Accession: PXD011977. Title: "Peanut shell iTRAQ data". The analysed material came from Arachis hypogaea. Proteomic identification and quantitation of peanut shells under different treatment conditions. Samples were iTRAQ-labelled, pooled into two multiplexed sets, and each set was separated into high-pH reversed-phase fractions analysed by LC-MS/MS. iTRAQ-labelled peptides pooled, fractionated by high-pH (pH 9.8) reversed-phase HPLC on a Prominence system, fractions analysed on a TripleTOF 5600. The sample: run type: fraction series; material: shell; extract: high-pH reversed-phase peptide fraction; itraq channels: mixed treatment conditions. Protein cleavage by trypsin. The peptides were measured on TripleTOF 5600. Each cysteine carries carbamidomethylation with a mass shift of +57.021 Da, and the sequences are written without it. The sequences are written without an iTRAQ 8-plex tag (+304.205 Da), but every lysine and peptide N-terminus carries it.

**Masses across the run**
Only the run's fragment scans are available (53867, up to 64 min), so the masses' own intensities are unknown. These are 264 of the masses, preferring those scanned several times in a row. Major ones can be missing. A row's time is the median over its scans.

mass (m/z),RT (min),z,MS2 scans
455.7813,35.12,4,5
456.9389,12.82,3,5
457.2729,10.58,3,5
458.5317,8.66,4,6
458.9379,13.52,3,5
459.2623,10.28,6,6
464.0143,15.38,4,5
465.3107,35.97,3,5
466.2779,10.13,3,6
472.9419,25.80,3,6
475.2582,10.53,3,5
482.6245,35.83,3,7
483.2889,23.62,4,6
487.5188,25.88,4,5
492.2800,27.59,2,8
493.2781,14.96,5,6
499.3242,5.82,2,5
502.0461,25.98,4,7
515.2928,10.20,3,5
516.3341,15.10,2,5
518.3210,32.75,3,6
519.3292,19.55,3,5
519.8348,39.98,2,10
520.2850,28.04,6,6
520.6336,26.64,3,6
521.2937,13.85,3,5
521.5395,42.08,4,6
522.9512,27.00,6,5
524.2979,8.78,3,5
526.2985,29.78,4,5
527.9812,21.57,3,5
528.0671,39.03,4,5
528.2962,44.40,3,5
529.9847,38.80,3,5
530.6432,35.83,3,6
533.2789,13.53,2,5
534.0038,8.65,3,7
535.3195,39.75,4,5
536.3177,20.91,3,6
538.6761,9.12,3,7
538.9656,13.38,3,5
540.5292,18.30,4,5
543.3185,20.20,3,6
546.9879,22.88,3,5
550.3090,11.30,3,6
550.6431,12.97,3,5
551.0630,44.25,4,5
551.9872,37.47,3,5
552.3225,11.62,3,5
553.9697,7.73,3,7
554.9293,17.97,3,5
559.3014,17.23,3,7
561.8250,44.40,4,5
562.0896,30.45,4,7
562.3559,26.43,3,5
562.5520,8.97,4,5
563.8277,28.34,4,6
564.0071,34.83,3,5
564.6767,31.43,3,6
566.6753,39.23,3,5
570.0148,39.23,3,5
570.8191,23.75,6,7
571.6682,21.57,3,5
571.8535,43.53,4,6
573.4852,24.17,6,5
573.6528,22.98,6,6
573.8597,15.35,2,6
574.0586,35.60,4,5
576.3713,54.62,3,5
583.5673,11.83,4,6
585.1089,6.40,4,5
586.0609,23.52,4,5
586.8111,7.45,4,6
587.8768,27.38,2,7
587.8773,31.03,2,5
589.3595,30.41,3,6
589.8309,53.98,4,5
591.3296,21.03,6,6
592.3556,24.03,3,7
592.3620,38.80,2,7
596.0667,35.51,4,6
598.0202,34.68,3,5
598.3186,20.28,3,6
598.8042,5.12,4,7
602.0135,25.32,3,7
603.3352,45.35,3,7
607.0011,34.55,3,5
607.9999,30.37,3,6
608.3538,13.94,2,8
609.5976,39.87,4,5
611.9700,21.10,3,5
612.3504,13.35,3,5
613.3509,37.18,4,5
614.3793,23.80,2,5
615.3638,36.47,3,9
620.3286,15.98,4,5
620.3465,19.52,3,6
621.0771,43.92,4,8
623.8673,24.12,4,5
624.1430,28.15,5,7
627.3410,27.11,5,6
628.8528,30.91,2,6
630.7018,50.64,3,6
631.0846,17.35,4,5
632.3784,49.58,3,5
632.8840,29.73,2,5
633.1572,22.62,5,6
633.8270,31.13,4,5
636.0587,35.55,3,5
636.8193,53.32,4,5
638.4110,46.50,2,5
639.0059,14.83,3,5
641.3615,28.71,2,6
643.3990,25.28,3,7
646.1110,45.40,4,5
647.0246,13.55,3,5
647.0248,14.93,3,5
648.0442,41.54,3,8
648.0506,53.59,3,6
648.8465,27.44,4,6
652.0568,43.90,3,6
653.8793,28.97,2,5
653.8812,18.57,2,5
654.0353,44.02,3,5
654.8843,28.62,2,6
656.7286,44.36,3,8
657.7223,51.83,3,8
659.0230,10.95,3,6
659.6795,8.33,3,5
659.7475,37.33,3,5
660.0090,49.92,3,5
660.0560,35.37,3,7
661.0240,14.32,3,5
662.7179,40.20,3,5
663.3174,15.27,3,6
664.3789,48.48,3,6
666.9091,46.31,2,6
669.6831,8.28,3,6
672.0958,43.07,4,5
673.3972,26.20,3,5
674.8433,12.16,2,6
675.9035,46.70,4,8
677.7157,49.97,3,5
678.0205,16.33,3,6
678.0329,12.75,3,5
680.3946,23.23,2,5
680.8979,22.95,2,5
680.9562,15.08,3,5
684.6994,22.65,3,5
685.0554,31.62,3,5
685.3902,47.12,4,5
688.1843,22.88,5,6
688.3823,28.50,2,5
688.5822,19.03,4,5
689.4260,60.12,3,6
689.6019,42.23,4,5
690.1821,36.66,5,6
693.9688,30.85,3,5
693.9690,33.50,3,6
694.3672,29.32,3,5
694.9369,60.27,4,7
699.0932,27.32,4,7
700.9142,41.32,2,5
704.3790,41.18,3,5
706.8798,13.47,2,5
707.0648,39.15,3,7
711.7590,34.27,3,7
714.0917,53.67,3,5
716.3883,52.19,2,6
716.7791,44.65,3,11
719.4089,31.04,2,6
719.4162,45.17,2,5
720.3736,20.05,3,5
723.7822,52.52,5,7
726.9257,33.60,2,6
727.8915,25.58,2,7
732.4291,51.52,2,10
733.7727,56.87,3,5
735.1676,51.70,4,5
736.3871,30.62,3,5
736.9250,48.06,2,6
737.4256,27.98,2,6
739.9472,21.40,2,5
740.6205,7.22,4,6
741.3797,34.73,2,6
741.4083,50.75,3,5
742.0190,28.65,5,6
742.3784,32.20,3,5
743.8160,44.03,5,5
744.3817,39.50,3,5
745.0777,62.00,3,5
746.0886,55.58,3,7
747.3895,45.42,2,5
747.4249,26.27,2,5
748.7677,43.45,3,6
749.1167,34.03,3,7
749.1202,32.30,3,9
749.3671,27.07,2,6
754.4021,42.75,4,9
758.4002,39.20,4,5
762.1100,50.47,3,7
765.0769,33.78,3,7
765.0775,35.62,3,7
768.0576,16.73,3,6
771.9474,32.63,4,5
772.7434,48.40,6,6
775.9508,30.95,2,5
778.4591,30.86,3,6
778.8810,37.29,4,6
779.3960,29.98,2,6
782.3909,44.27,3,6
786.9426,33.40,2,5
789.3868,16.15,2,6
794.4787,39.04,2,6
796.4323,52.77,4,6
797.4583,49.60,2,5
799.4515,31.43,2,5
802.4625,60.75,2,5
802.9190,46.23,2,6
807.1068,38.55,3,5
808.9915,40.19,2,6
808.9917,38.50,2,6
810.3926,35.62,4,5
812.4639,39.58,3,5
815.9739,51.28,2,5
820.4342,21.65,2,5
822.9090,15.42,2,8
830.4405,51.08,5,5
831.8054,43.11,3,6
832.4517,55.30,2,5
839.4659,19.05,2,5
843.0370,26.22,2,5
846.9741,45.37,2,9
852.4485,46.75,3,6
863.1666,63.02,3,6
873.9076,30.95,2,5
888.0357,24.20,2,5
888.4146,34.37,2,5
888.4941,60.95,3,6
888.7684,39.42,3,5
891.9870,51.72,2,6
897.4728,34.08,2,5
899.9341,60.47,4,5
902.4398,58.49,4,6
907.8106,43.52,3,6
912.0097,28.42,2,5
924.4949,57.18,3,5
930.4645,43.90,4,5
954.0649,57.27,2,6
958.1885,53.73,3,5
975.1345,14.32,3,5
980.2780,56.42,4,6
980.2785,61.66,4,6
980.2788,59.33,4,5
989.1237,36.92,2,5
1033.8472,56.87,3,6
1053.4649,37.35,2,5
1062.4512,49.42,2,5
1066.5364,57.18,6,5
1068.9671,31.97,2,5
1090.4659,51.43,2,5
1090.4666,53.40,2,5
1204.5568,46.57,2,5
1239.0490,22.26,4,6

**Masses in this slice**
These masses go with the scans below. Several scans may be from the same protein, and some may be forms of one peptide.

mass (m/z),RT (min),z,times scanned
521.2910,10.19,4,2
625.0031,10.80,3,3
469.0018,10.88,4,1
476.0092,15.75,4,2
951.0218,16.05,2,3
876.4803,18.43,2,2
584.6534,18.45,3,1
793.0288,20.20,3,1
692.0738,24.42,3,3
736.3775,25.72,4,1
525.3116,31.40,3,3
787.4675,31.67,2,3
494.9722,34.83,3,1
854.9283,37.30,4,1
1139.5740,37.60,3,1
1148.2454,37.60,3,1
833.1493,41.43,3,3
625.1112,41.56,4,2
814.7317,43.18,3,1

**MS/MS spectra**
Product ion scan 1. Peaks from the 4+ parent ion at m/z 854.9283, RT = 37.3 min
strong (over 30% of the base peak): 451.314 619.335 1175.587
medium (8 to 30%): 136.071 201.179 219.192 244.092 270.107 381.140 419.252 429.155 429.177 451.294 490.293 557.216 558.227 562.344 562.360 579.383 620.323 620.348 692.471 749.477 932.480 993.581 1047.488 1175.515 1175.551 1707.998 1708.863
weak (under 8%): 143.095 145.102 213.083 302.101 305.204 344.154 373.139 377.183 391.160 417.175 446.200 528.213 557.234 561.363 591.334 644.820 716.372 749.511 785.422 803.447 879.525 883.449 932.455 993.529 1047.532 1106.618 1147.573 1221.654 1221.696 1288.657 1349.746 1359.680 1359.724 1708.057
Fragment matches: 244.092 [internal DQ]; 270.107 [internal GPD]; 391.160 [internal DFQ]; 417.175 [internal GPDF]; 419.252 [b1]; 451.314 [y1]; 490.293 [b2]; 557.216 [internal PSEDQ]; 561.363 [y2-H2O]; 562.344 [y2-NH3]; 579.383 [y2]; 591.334 [a3]; 619.335 [b3]; 692.471 [y3]; 749.477 [y4]; 785.422 [b5-H2O]; 883.449 [y13^2]; 932.455 [b6]; 1047.488 [b7]; 1106.618 [y7]; 1175.551 [b8]; 1221.654 [y8]; 1288.657 [b9]; 1349.746 [y9]; 1359.680 [b10]; 1708.863 [y12]
Candidate peptides:
#1 NAEPSEDQIAYEGPDFQDLDEGLQK, 99%

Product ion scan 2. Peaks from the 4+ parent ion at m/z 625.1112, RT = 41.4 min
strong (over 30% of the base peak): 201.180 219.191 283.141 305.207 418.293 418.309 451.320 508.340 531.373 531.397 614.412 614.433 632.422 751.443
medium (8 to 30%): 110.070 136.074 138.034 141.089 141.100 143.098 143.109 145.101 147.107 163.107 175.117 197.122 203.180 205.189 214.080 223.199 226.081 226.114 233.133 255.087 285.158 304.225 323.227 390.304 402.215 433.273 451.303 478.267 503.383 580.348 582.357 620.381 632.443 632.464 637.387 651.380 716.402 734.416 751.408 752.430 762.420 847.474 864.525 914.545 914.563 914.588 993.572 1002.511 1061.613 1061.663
Fragment matches: 283.141 [internal PQG]; 390.304 [a1]; 418.293 [b1]; 451.320 [y1]; 503.383 [a2]; 508.340 [y2]; 531.373 [b2]; 614.412 [b3-H2O]; 632.422 [b3]; 637.387 [y3]; 847.474 [y5-NH3]; 864.525 [y5]; 914.563 [b6]; 1061.613 [b7]
Candidate peptides:
#1 ILTPQGFISGSVEINEGK, 99%

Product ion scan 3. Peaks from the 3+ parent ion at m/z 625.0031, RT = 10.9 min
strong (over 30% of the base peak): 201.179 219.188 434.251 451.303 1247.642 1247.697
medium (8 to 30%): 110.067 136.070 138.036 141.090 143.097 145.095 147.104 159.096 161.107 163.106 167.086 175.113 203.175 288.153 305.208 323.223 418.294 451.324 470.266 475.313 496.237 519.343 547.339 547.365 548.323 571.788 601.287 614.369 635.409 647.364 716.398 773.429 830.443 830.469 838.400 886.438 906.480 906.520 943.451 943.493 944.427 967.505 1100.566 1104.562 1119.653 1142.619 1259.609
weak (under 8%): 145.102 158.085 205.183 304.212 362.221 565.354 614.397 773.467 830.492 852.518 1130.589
Fragment matches: 305.208 [cleaved tag]; 434.251 [b1]; 451.324 [y1]; 519.343 [a2]; 547.339 [b2]; 614.369 [y2]; 773.429 [b4]; 830.443 [b5]; 906.480 [y4]; 967.505 [b6]; 1100.566 [y6]; 1130.589 [b7]; 1259.609 [b8]
Candidate peptides:
#1 ELPEGHYEYK, 99%

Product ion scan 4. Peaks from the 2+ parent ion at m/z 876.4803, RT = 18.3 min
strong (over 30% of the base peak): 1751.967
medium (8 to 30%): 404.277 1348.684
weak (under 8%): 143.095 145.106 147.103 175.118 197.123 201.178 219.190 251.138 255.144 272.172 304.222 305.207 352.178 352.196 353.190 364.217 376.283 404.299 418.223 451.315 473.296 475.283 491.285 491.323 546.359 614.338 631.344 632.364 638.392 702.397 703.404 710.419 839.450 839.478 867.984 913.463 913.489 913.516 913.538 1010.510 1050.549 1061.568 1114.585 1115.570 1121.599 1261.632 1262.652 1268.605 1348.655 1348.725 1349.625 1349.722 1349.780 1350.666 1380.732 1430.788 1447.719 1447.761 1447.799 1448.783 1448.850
Fragment matches: 175.118 [y1]; 255.144 [y2-NH3]; 272.172 [y2]; 376.283 [a1]; 404.277 [b1]; 473.296 [b2-H2O]; 491.323 [b2]; 614.338 [y5-NH3]; 631.344 [y5]; 638.392 [b3]; 702.397 [y6]; 839.450 [b5]; 913.489 [y8]; 1010.510 [y9-NH3]; 1050.549 [b7]; 1114.585 [y10]; 1121.599 [b8]; 1261.632 [y11]; 1348.655 [y12]
Candidate peptides:
#1 VSFSNPNAPVYPR, 99%

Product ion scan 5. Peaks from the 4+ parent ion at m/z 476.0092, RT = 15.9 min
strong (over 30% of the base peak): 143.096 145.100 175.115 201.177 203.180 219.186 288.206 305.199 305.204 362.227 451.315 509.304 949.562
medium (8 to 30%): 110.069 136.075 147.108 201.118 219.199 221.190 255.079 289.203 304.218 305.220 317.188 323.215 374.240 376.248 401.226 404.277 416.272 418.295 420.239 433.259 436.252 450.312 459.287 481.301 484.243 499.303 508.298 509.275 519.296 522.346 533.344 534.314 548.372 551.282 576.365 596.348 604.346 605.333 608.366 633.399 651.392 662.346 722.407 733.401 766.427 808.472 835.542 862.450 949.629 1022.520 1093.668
Fragment matches: 362.227 [b1]; 451.315 [y1]; 481.301 [a2]; 509.304 [b2]; 522.346 [y2]; 608.366 [b3]; 633.399 [y3-H2O]; 651.392 [y3]; 722.407 [b4]; 766.427 [y4]; 1022.520 [b7]
Candidate peptides:
#1 GFVNEGNLDEAK, 99%

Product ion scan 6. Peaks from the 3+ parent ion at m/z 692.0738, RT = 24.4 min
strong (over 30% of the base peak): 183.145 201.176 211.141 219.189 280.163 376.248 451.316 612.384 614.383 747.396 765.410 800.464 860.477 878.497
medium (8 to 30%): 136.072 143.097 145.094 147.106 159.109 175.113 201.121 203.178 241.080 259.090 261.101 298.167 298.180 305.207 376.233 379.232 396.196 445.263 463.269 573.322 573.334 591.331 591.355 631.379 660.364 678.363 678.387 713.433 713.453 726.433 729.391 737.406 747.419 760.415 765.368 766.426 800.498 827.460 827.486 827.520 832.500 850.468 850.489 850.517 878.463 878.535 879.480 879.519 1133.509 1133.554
Fragment matches: 376.248 [b1]; 445.263 [b2-H2O]; 451.316 [y1]; 573.334 [b3-H2O]; 591.331 [b3]; 614.383 [y2]; 660.364 [b4-H2O]; 678.363 [b4]; 713.453 [y3]; 747.396 [b5-H2O]; 765.410 [b5]; 800.498 [y4]; 860.477 [b6-H2O]; 878.497 [b6]
Candidate peptides:
#1 ASQSSIPLSVSVYK, 99%

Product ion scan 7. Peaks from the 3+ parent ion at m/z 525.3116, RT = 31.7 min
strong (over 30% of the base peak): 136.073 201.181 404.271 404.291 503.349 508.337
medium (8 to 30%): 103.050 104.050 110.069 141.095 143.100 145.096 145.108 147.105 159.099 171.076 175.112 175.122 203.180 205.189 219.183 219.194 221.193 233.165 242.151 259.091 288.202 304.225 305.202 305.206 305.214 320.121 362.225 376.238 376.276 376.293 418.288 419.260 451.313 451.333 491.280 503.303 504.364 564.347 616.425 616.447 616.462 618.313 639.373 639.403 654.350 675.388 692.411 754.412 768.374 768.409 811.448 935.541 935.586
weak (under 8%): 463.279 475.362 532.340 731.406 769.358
Fragment matches: 104.050 [Imm-M]; 320.121 [internal FGD]; 376.276 [a1]; 404.271 [b1]; 451.313 [y1]; 503.349 [b2]; 508.337 [y2]; 616.425 [b3]; 639.373 [y3]; 754.412 [y4]; 935.541 [b6]
Candidate peptides:
#1 VVIFGDMGK, 99%

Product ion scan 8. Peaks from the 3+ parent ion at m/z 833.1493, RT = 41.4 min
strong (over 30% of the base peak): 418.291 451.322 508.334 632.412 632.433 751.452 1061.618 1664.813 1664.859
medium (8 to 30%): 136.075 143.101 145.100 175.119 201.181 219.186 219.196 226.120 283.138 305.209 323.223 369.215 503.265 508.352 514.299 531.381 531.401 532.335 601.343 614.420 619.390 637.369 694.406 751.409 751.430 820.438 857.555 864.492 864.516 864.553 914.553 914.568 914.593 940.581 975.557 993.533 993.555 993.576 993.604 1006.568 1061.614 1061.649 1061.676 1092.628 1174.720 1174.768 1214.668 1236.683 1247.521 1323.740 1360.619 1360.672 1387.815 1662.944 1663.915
Same neutral mass as scan 2, in a different charge state and at about the same time. Shared peaks include scan 2's b2, b3, b6, y1 and y5.
Fragment matches: 451.322 [y1]; 531.381 [b2]; 614.420 [b3-H2O]; 632.433 [b3]; 751.430 [y4]; 857.555 [b5]; 864.516 [y5]; 914.568 [b6]; 975.557 [y6-H2O]; 993.555 [y6]; 1061.649 [b7]; 1092.628 [y7]; 1174.720 [b8]; 1236.683 [y9]; 1387.815 [b11-H2O]
Candidate peptides:
#1 ILTPQGFISGSVEINEGK, 99%

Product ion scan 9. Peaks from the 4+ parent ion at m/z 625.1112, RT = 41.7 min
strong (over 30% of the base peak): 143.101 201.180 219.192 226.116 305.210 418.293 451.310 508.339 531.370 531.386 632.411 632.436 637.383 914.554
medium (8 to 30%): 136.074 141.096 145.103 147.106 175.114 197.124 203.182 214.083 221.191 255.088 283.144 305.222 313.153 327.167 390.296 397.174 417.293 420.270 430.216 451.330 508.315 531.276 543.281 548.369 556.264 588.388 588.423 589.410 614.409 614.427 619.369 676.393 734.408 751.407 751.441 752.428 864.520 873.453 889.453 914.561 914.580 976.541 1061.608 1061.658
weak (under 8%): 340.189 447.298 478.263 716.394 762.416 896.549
Same precursor as scan 2 and at about the same time. Recurring here: that scan's b1, b2, b3, b6, y1, y2, y3 and y5.
Fragment matches: 327.167 [internal TPQ]; 390.296 [a1]; 418.293 [b1]; 451.310 [y1]; 508.339 [y2]; 531.386 [b2]; 614.427 [b3-H2O]; 619.369 [y3-H2O]; 632.436 [b3]; 637.383 [y3]; 734.408 [y4-NH3]; 864.520 [y5]; 896.549 [b6-H2O]; 914.561 [b6]; 976.541 [y6-NH3]
Candidate peptides:
#1 ILTPQGFISGSVEINEGK, 90%

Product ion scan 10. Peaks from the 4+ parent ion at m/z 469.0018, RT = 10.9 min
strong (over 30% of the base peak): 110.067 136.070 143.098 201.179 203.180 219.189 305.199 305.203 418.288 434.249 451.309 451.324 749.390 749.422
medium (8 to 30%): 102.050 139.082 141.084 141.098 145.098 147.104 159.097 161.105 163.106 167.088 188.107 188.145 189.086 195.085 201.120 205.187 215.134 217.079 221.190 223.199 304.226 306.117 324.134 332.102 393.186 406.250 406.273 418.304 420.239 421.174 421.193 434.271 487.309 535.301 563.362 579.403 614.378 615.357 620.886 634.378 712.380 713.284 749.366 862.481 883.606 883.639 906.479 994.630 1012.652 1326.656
Same neutral mass as scan 3, at another charge and at about the same time. Shared peaks include scan 3's b1, y1, y2 and y4.
Fragment matches: 434.249 [b1]; 451.324 [y1]; 614.378 [y2]; 906.479 [y4]; 1326.656 [y8]
Candidate peptides:
#1 ELPEGHYEYK, 90%

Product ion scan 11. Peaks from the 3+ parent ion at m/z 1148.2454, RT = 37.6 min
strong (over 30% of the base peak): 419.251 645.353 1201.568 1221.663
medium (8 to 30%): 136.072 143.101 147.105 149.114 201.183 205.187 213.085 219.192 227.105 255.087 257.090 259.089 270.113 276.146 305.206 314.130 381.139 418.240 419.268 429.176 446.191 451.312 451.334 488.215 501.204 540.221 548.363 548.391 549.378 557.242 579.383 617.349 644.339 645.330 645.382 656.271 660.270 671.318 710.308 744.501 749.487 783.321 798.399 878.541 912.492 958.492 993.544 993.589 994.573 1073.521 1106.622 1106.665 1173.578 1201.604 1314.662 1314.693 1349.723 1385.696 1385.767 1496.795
Fragment matches: 419.251 [b1]; 451.312 [y1]; 488.215 [internal PDFQ]; 579.383 [y2]; 617.349 [a3]; 645.353 [b3]; 749.487 [y4]; 878.541 [y5]; 958.492 [b6]; 993.544 [y6]; 1073.521 [b7]; 1106.622 [y7]; 1173.578 [a8]; 1201.568 [b8]; 1221.663 [y8]; 1314.662 [b9]; 1349.723 [y9]; 1385.696 [b10]; 1496.795 [y10]
Candidate peptides:
#1 NPEPSEDQIAYEGPDFQDLDEGLQK, 99%

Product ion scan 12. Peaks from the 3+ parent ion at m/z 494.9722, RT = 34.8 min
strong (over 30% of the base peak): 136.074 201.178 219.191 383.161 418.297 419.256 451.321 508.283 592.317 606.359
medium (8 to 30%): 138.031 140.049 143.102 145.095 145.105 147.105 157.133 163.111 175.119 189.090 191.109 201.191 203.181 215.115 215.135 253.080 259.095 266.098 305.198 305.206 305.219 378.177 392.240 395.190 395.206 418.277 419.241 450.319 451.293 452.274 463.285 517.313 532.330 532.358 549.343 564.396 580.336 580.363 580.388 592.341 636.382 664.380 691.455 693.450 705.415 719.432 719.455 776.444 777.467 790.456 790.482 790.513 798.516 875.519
Fragment matches: 418.297 [b1]; 451.321 [y1]; 549.343 [b2]; 580.363 [y2]; 606.359 [b3]; 693.450 [y3]; 790.482 [b5]
Candidate peptides:
#1 LMGLALEK, 90%
Likely interfering peptide: SAEIAVVLYGR (3+, m/z 494.63): 175.119 [y1]; 395.206 [y3]; 463.285 [b2]; 705.415 [b4]; 776.444 [b5]; 777.467 [y7]; 875.519 [b6]

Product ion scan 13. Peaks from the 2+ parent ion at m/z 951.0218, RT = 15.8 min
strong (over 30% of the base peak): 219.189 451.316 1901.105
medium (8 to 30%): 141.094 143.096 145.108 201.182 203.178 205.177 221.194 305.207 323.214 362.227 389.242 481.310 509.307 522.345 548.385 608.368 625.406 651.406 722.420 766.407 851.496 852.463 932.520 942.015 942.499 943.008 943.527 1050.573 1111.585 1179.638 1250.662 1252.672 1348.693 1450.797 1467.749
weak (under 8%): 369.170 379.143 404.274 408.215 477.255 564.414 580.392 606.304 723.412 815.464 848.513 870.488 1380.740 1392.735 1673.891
The same neutral mass as scan 5, in a different charge state and at about the same time. Shared peaks include scan 5's b1, b2, b3, b4, y1 and y3.
Fragment matches: 362.227 [b1]; 451.316 [y1]; 481.310 [a2]; 509.307 [b2]; 608.368 [b3]; 651.406 [y3]; 722.420 [b4]; 942.015 [precursor-H2O^2]; 942.499 [precursor-NH3^2]; 943.008 [precursor-NH3^2 iso1]; 1050.573 [y7]; 1179.638 [y8]; 1250.662 [b9]; 1392.735 [y10]
Candidate peptides:
#1 GFVNEGNLDEAK, 99%

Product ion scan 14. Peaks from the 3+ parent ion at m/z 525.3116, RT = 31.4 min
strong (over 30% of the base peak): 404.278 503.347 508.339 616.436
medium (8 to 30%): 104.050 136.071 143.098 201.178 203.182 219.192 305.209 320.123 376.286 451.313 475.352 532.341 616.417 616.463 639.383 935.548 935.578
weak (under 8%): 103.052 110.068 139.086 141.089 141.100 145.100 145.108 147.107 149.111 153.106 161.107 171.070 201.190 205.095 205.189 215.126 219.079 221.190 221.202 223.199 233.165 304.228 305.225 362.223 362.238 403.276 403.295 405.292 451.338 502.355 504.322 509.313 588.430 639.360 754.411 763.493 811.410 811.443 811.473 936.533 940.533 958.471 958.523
Same precursor as scan 7 and at about the same time. Shared peaks include that scan's b1, b2, b3, b6, y1, y2, y3 and y4.
Fragment matches: 104.050 [Imm-M]; 205.095 [internal FG]; 305.209 [cleaved tag]; 320.123 [internal FGD]; 376.286 [a1]; 404.278 [b1]; 451.313 [y1]; 475.352 [a2]; 503.347 [b2]; 508.339 [y2]; 588.430 [a3]; 616.436 [b3]; 639.383 [y3]; 754.411 [y4]; 763.493 [b4]; 811.443 [y5]; 935.548 [b6]
Candidate peptides:
#1 VVIFGDMGK, 99%

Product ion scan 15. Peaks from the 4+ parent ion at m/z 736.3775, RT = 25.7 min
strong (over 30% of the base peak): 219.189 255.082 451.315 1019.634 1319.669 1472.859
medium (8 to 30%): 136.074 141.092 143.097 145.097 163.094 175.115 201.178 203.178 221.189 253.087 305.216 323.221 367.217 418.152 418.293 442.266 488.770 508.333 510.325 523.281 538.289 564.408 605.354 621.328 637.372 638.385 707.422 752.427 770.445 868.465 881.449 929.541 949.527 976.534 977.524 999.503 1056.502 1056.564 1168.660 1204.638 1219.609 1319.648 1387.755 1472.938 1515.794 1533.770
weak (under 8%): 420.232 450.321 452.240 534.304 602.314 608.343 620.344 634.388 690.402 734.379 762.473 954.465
Fragment matches: 136.074 [Imm-Y]; 442.266 [b1]; 451.315 [y1]; 488.770 [b6^2]; 508.333 [y2]; 538.289 [b7^2]; 620.344 [y3-NH3]; 637.372 [y3]; 734.379 [y4-H2O]; 976.534 [b6]; 1204.638 [b8]; 1319.648 [b9]; 1515.794 [b11-H2O]; 1533.770 [b11]
Candidate peptides:
#1 HYGVTNVEDITLVEDSNDEGK, 90%

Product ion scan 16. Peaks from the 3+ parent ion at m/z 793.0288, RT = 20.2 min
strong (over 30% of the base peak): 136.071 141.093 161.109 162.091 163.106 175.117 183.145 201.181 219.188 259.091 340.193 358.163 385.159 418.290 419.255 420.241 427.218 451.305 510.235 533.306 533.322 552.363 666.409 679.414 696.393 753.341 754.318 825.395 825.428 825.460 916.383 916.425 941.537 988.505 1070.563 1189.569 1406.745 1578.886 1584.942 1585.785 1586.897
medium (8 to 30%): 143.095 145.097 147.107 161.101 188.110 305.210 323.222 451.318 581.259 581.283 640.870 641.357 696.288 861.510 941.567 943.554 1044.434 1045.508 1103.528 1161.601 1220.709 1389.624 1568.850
Fragment matches: 175.117 [y1]; 305.210 [cleaved tag]; 418.290 [b1]; 510.235 [y4]; 533.322 [b2]; 581.259 [y5]; 696.288 [y6]; 696.393 [b3]; 825.428 [b4]; 916.383 [y8]; 988.505 [b5]; 1044.434 [y9]; 1045.508 [b6]; 1189.569 [b8]
Candidate peptides:
#1 LDYEYGGSGSQYGDAYGDR, 99%

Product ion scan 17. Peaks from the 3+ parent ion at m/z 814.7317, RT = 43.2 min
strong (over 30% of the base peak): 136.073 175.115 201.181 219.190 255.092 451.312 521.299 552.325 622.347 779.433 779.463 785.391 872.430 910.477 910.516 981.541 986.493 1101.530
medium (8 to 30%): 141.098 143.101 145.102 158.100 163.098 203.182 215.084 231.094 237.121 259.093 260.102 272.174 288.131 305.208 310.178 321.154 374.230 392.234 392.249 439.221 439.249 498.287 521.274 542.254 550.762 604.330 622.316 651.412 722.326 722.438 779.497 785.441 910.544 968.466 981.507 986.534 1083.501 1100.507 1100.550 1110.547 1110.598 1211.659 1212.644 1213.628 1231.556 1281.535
Fragment matches: 136.073 [Imm-Y]; 175.115 [y1]; 260.102 [internal AMG]; 305.208 [cleaved tag]; 321.154 [y2-NH3]; 392.249 [b1]; 439.221 [y3]; 521.274 [b2]; 604.330 [b3-H2O]; 622.347 [b3]; 779.433 [y7]; 785.391 [b4]; 872.430 [b5]; 910.477 [y8]; 968.466 [b6-H2O]; 981.507 [y9]; 986.493 [b6]; 1083.501 [b7-NH3]; 1100.507 [b7]; 1110.547 [y10]; 1231.556 [b8]
Candidate peptides:
#1 SETYSNNMTEAMGAVLTYR, 99%

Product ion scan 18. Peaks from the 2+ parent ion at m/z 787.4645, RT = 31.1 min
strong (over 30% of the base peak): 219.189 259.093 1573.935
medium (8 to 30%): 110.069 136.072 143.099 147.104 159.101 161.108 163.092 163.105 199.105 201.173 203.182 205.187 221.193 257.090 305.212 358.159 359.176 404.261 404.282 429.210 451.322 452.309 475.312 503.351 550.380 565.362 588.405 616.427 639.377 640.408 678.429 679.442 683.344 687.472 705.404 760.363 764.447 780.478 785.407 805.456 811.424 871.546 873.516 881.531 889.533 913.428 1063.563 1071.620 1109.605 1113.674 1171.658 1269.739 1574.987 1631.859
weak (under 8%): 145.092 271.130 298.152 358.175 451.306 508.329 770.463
Same neutral mass as scan 7, in a different charge state. Recurring here: scan 7's b2, b3, y1 and y3.
Fragment matches: 305.212 [cleaved tag]; 404.282 [b1]; 451.322 [y1]; 503.351 [b2]; 616.427 [b3]; 639.377 [y3]; 811.424 [y5]
Candidate peptides:
#1 VVIFGDMGK, 90%

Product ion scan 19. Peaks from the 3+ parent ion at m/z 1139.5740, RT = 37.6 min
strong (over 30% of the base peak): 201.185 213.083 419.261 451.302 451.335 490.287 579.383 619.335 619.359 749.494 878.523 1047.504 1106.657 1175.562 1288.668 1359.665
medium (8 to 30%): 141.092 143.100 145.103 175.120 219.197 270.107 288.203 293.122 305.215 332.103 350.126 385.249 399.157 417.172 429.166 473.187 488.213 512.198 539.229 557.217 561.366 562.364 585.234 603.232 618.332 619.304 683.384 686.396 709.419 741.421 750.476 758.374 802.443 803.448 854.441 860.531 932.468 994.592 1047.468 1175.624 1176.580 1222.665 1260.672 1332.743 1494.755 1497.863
Same neutral mass as scan 1, in a different charge state and at about the same time. Recurring here: scan 1's b3, b6, b7, b8, b9, b10, y2 and y4.
Fragment matches: 305.215 [cleaved tag]; 399.157 [internal EGPD]; 419.261 [b1]; 429.166 [internal PSED]; 490.287 [b2]; 562.364 [y2-NH3]; 579.383 [y2]; 619.335 [b3]; 749.494 [y4]; 860.531 [y5-H2O]; 878.523 [y5]; 932.468 [b6]; 1047.504 [b7]; 1106.657 [y7]; 1175.562 [b8]; 1176.580 [y18-H2O^2]; 1288.668 [b9]; 1359.665 [b10]
Candidate peptides:
#1 NAEPSEDQIAYEGPDFQDLDEGLQK, 90%

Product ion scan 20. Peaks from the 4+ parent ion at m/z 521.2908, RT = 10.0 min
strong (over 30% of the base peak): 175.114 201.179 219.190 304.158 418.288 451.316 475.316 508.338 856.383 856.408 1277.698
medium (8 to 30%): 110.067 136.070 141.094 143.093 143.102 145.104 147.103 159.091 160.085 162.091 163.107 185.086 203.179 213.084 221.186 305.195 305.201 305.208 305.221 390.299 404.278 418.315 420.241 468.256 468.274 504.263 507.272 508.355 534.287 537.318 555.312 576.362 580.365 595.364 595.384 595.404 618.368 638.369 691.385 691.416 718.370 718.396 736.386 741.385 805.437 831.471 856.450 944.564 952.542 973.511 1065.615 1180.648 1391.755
Fragment matches: 304.158 [y2]; 390.299 [a1]; 468.256 [y5-NH3^2]; 576.362 [b3]; 691.385 [b4]; 805.437 [b5]; 952.542 [y5]; 1065.615 [y6]; 1180.648 [y7]; 1277.698 [y8]; 1391.755 [y9]
Candidate peptides:
#1 LTGDNPDLTKDER, 98%

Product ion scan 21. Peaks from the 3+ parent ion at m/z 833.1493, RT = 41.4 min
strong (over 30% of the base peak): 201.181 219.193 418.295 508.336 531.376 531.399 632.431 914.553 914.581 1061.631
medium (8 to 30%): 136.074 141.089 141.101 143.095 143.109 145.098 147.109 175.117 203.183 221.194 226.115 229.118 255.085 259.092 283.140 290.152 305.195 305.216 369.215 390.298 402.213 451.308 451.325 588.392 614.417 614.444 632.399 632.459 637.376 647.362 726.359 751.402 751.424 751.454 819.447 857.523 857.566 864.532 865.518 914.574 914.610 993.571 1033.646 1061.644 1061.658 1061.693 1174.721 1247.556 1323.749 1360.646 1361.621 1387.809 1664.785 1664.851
Same precursor as scan 8 and at about the same time. Shared peaks include that scan's b2, b3, b6, b7, b8, y1, y4 and y6.
Fragment matches: 283.140 [internal PQG]; 390.298 [a1]; 418.295 [b1]; 451.325 [y1]; 508.336 [y2]; 531.376 [b2]; 614.417 [b3-H2O]; 632.431 [b3]; 637.376 [y3]; 751.424 [y4]; 857.523 [b5]; 914.553 [b6]; 993.571 [y6]; 1061.631 [b7]; 1174.721 [b8]; 1387.809 [b11-H2O]
Candidate peptides:
#1 ILTPQGFISGSVEINEGK, 99%

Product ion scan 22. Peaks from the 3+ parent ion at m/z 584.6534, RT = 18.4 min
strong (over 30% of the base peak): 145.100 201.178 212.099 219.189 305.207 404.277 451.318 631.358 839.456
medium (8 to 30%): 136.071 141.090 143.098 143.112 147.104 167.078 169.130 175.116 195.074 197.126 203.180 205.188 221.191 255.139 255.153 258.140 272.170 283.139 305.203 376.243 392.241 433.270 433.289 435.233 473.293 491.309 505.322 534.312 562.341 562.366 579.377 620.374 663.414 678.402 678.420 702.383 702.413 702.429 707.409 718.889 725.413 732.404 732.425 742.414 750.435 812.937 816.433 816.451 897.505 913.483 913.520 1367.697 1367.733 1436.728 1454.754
Same neutral mass as scan 4, at another charge and at about the same time. Recurring here: scan 4's b1, b5, y1, y2, y5, y6 and y8.
Fragment matches: 175.116 [y1]; 255.139 [y2-NH3]; 272.170 [y2]; 283.139 [internal PNA]; 404.277 [b1]; 435.233 [y3]; 473.293 [b2-H2O]; 491.309 [b2]; 534.312 [y4]; 620.374 [b3-H2O]; 631.358 [y5]; 702.383 [y6]; 707.409 [b4-H2O]; 725.413 [b4]; 816.433 [y7]; 839.456 [b5]; 913.483 [y8]
Candidate peptides:
#1 VSFSNPNAPVYPR, 99%

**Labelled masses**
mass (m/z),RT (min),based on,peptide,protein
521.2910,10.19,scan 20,LTGDNPDLTKDER,Dual specificity protein phosphatase 4 (A0A6B9VD77)
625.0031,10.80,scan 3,ELPEGHYEYK,Dual specificity protein phosphatase 4 (A0A6B9VD77)
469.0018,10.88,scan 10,ELPEGHYEYK,Dual specificity protein phosphatase 4 (A0A6B9VD77)
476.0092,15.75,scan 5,GFVNEGNLDEAK,Pentatricopeptide repeat-containing protein (A0A445DRL0)
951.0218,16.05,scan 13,GFVNEGNLDEAK,Pentatricopeptide repeat-containing protein (A0A445DRL0)
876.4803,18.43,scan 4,VSFSNPNAPVYPR,Purple acid phosphatase (A0A445DPC3)
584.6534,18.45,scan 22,VSFSNPNAPVYPR,Purple acid phosphatase (A0A445DPC3)
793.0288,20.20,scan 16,LDYEYGGSGSQYGDAYGDR,RRM domain-containing protein (A0A444XDJ1)
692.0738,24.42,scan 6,ASQSSIPLSVSVYK,Mitochondrial glycoprotein (A0A444YD64)
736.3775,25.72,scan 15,HYGVTNVEDITLVEDSNDEGK,RRM domain-containing protein (A0A444XDJ1)
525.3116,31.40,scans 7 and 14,VVIFGDMGK,Purple acid phosphatase (A0A445DPC3)
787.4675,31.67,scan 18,VVIFGDMGK,Purple acid phosphatase (A0A445DPC3)
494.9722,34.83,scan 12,LMGLALEK,Pentatricopeptide repeat-containing protein (A0A445DRL0)
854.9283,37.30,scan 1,NAEPSEDQIAYEGPDFQDLDEGLQK,a variant or close relative of Mitochondrial glycoprotein (A0A444YD64)
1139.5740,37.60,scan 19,NAEPSEDQIAYEGPDFQDLDEGLQK,a variant or close relative of Mitochondrial glycoprotein (A0A444YD64)
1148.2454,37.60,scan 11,NPEPSEDQIAYEGPDFQDLDEGLQK,Mitochondrial glycoprotein (A0A444YD64)
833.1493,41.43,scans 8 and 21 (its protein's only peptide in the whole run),ILTPQGFISGSVEINEGK,allantoinase (A0A445BBF5) (rests on one peptide)
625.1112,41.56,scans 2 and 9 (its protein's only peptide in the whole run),ILTPQGFISGSVEINEGK,allantoinase (A0A445BBF5) (rests on one peptide)
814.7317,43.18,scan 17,SETYSNNMTEAMGAVLTYR,Dual specificity protein phosphatase 4 (A0A6B9VD77)

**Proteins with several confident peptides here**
- Scans 1, 6, 11 and 19: 3 peptides of Mitochondrial glycoprotein (Ahy_B07g087860, A0A444YD64) or of its close relatives.
- Scans 3, 10, 17 and 20: 3 peptides of Dual specificity protein phosphatase 4 (DS421_19g663210, A0A6B9VD77). These scans cover residues 68-86, 293-302 and 347-359 of its 375 residues.
- Scans 4, 7, 14, 18 and 22: 2 peptides of Purple acid phosphatase (Ahy_A03g011025, A0A445DPC3). These scans cover residues 164-176 and 292-300 of its 677 residues.
- Scans 5, 12 and 13: 2 peptides of Pentatricopeptide repeat-containing protein (Ahy_A03g011735, A0A445DRL0). These scans cover residues 244-251 and 281-292 of its 390 residues.
- Scans 15 and 16: 2 peptides of RRM domain-containing protein (Ahy_B09g095331, A0A444XDJ1). These scans cover residues 332-352 and 705-723 of its 860 residues.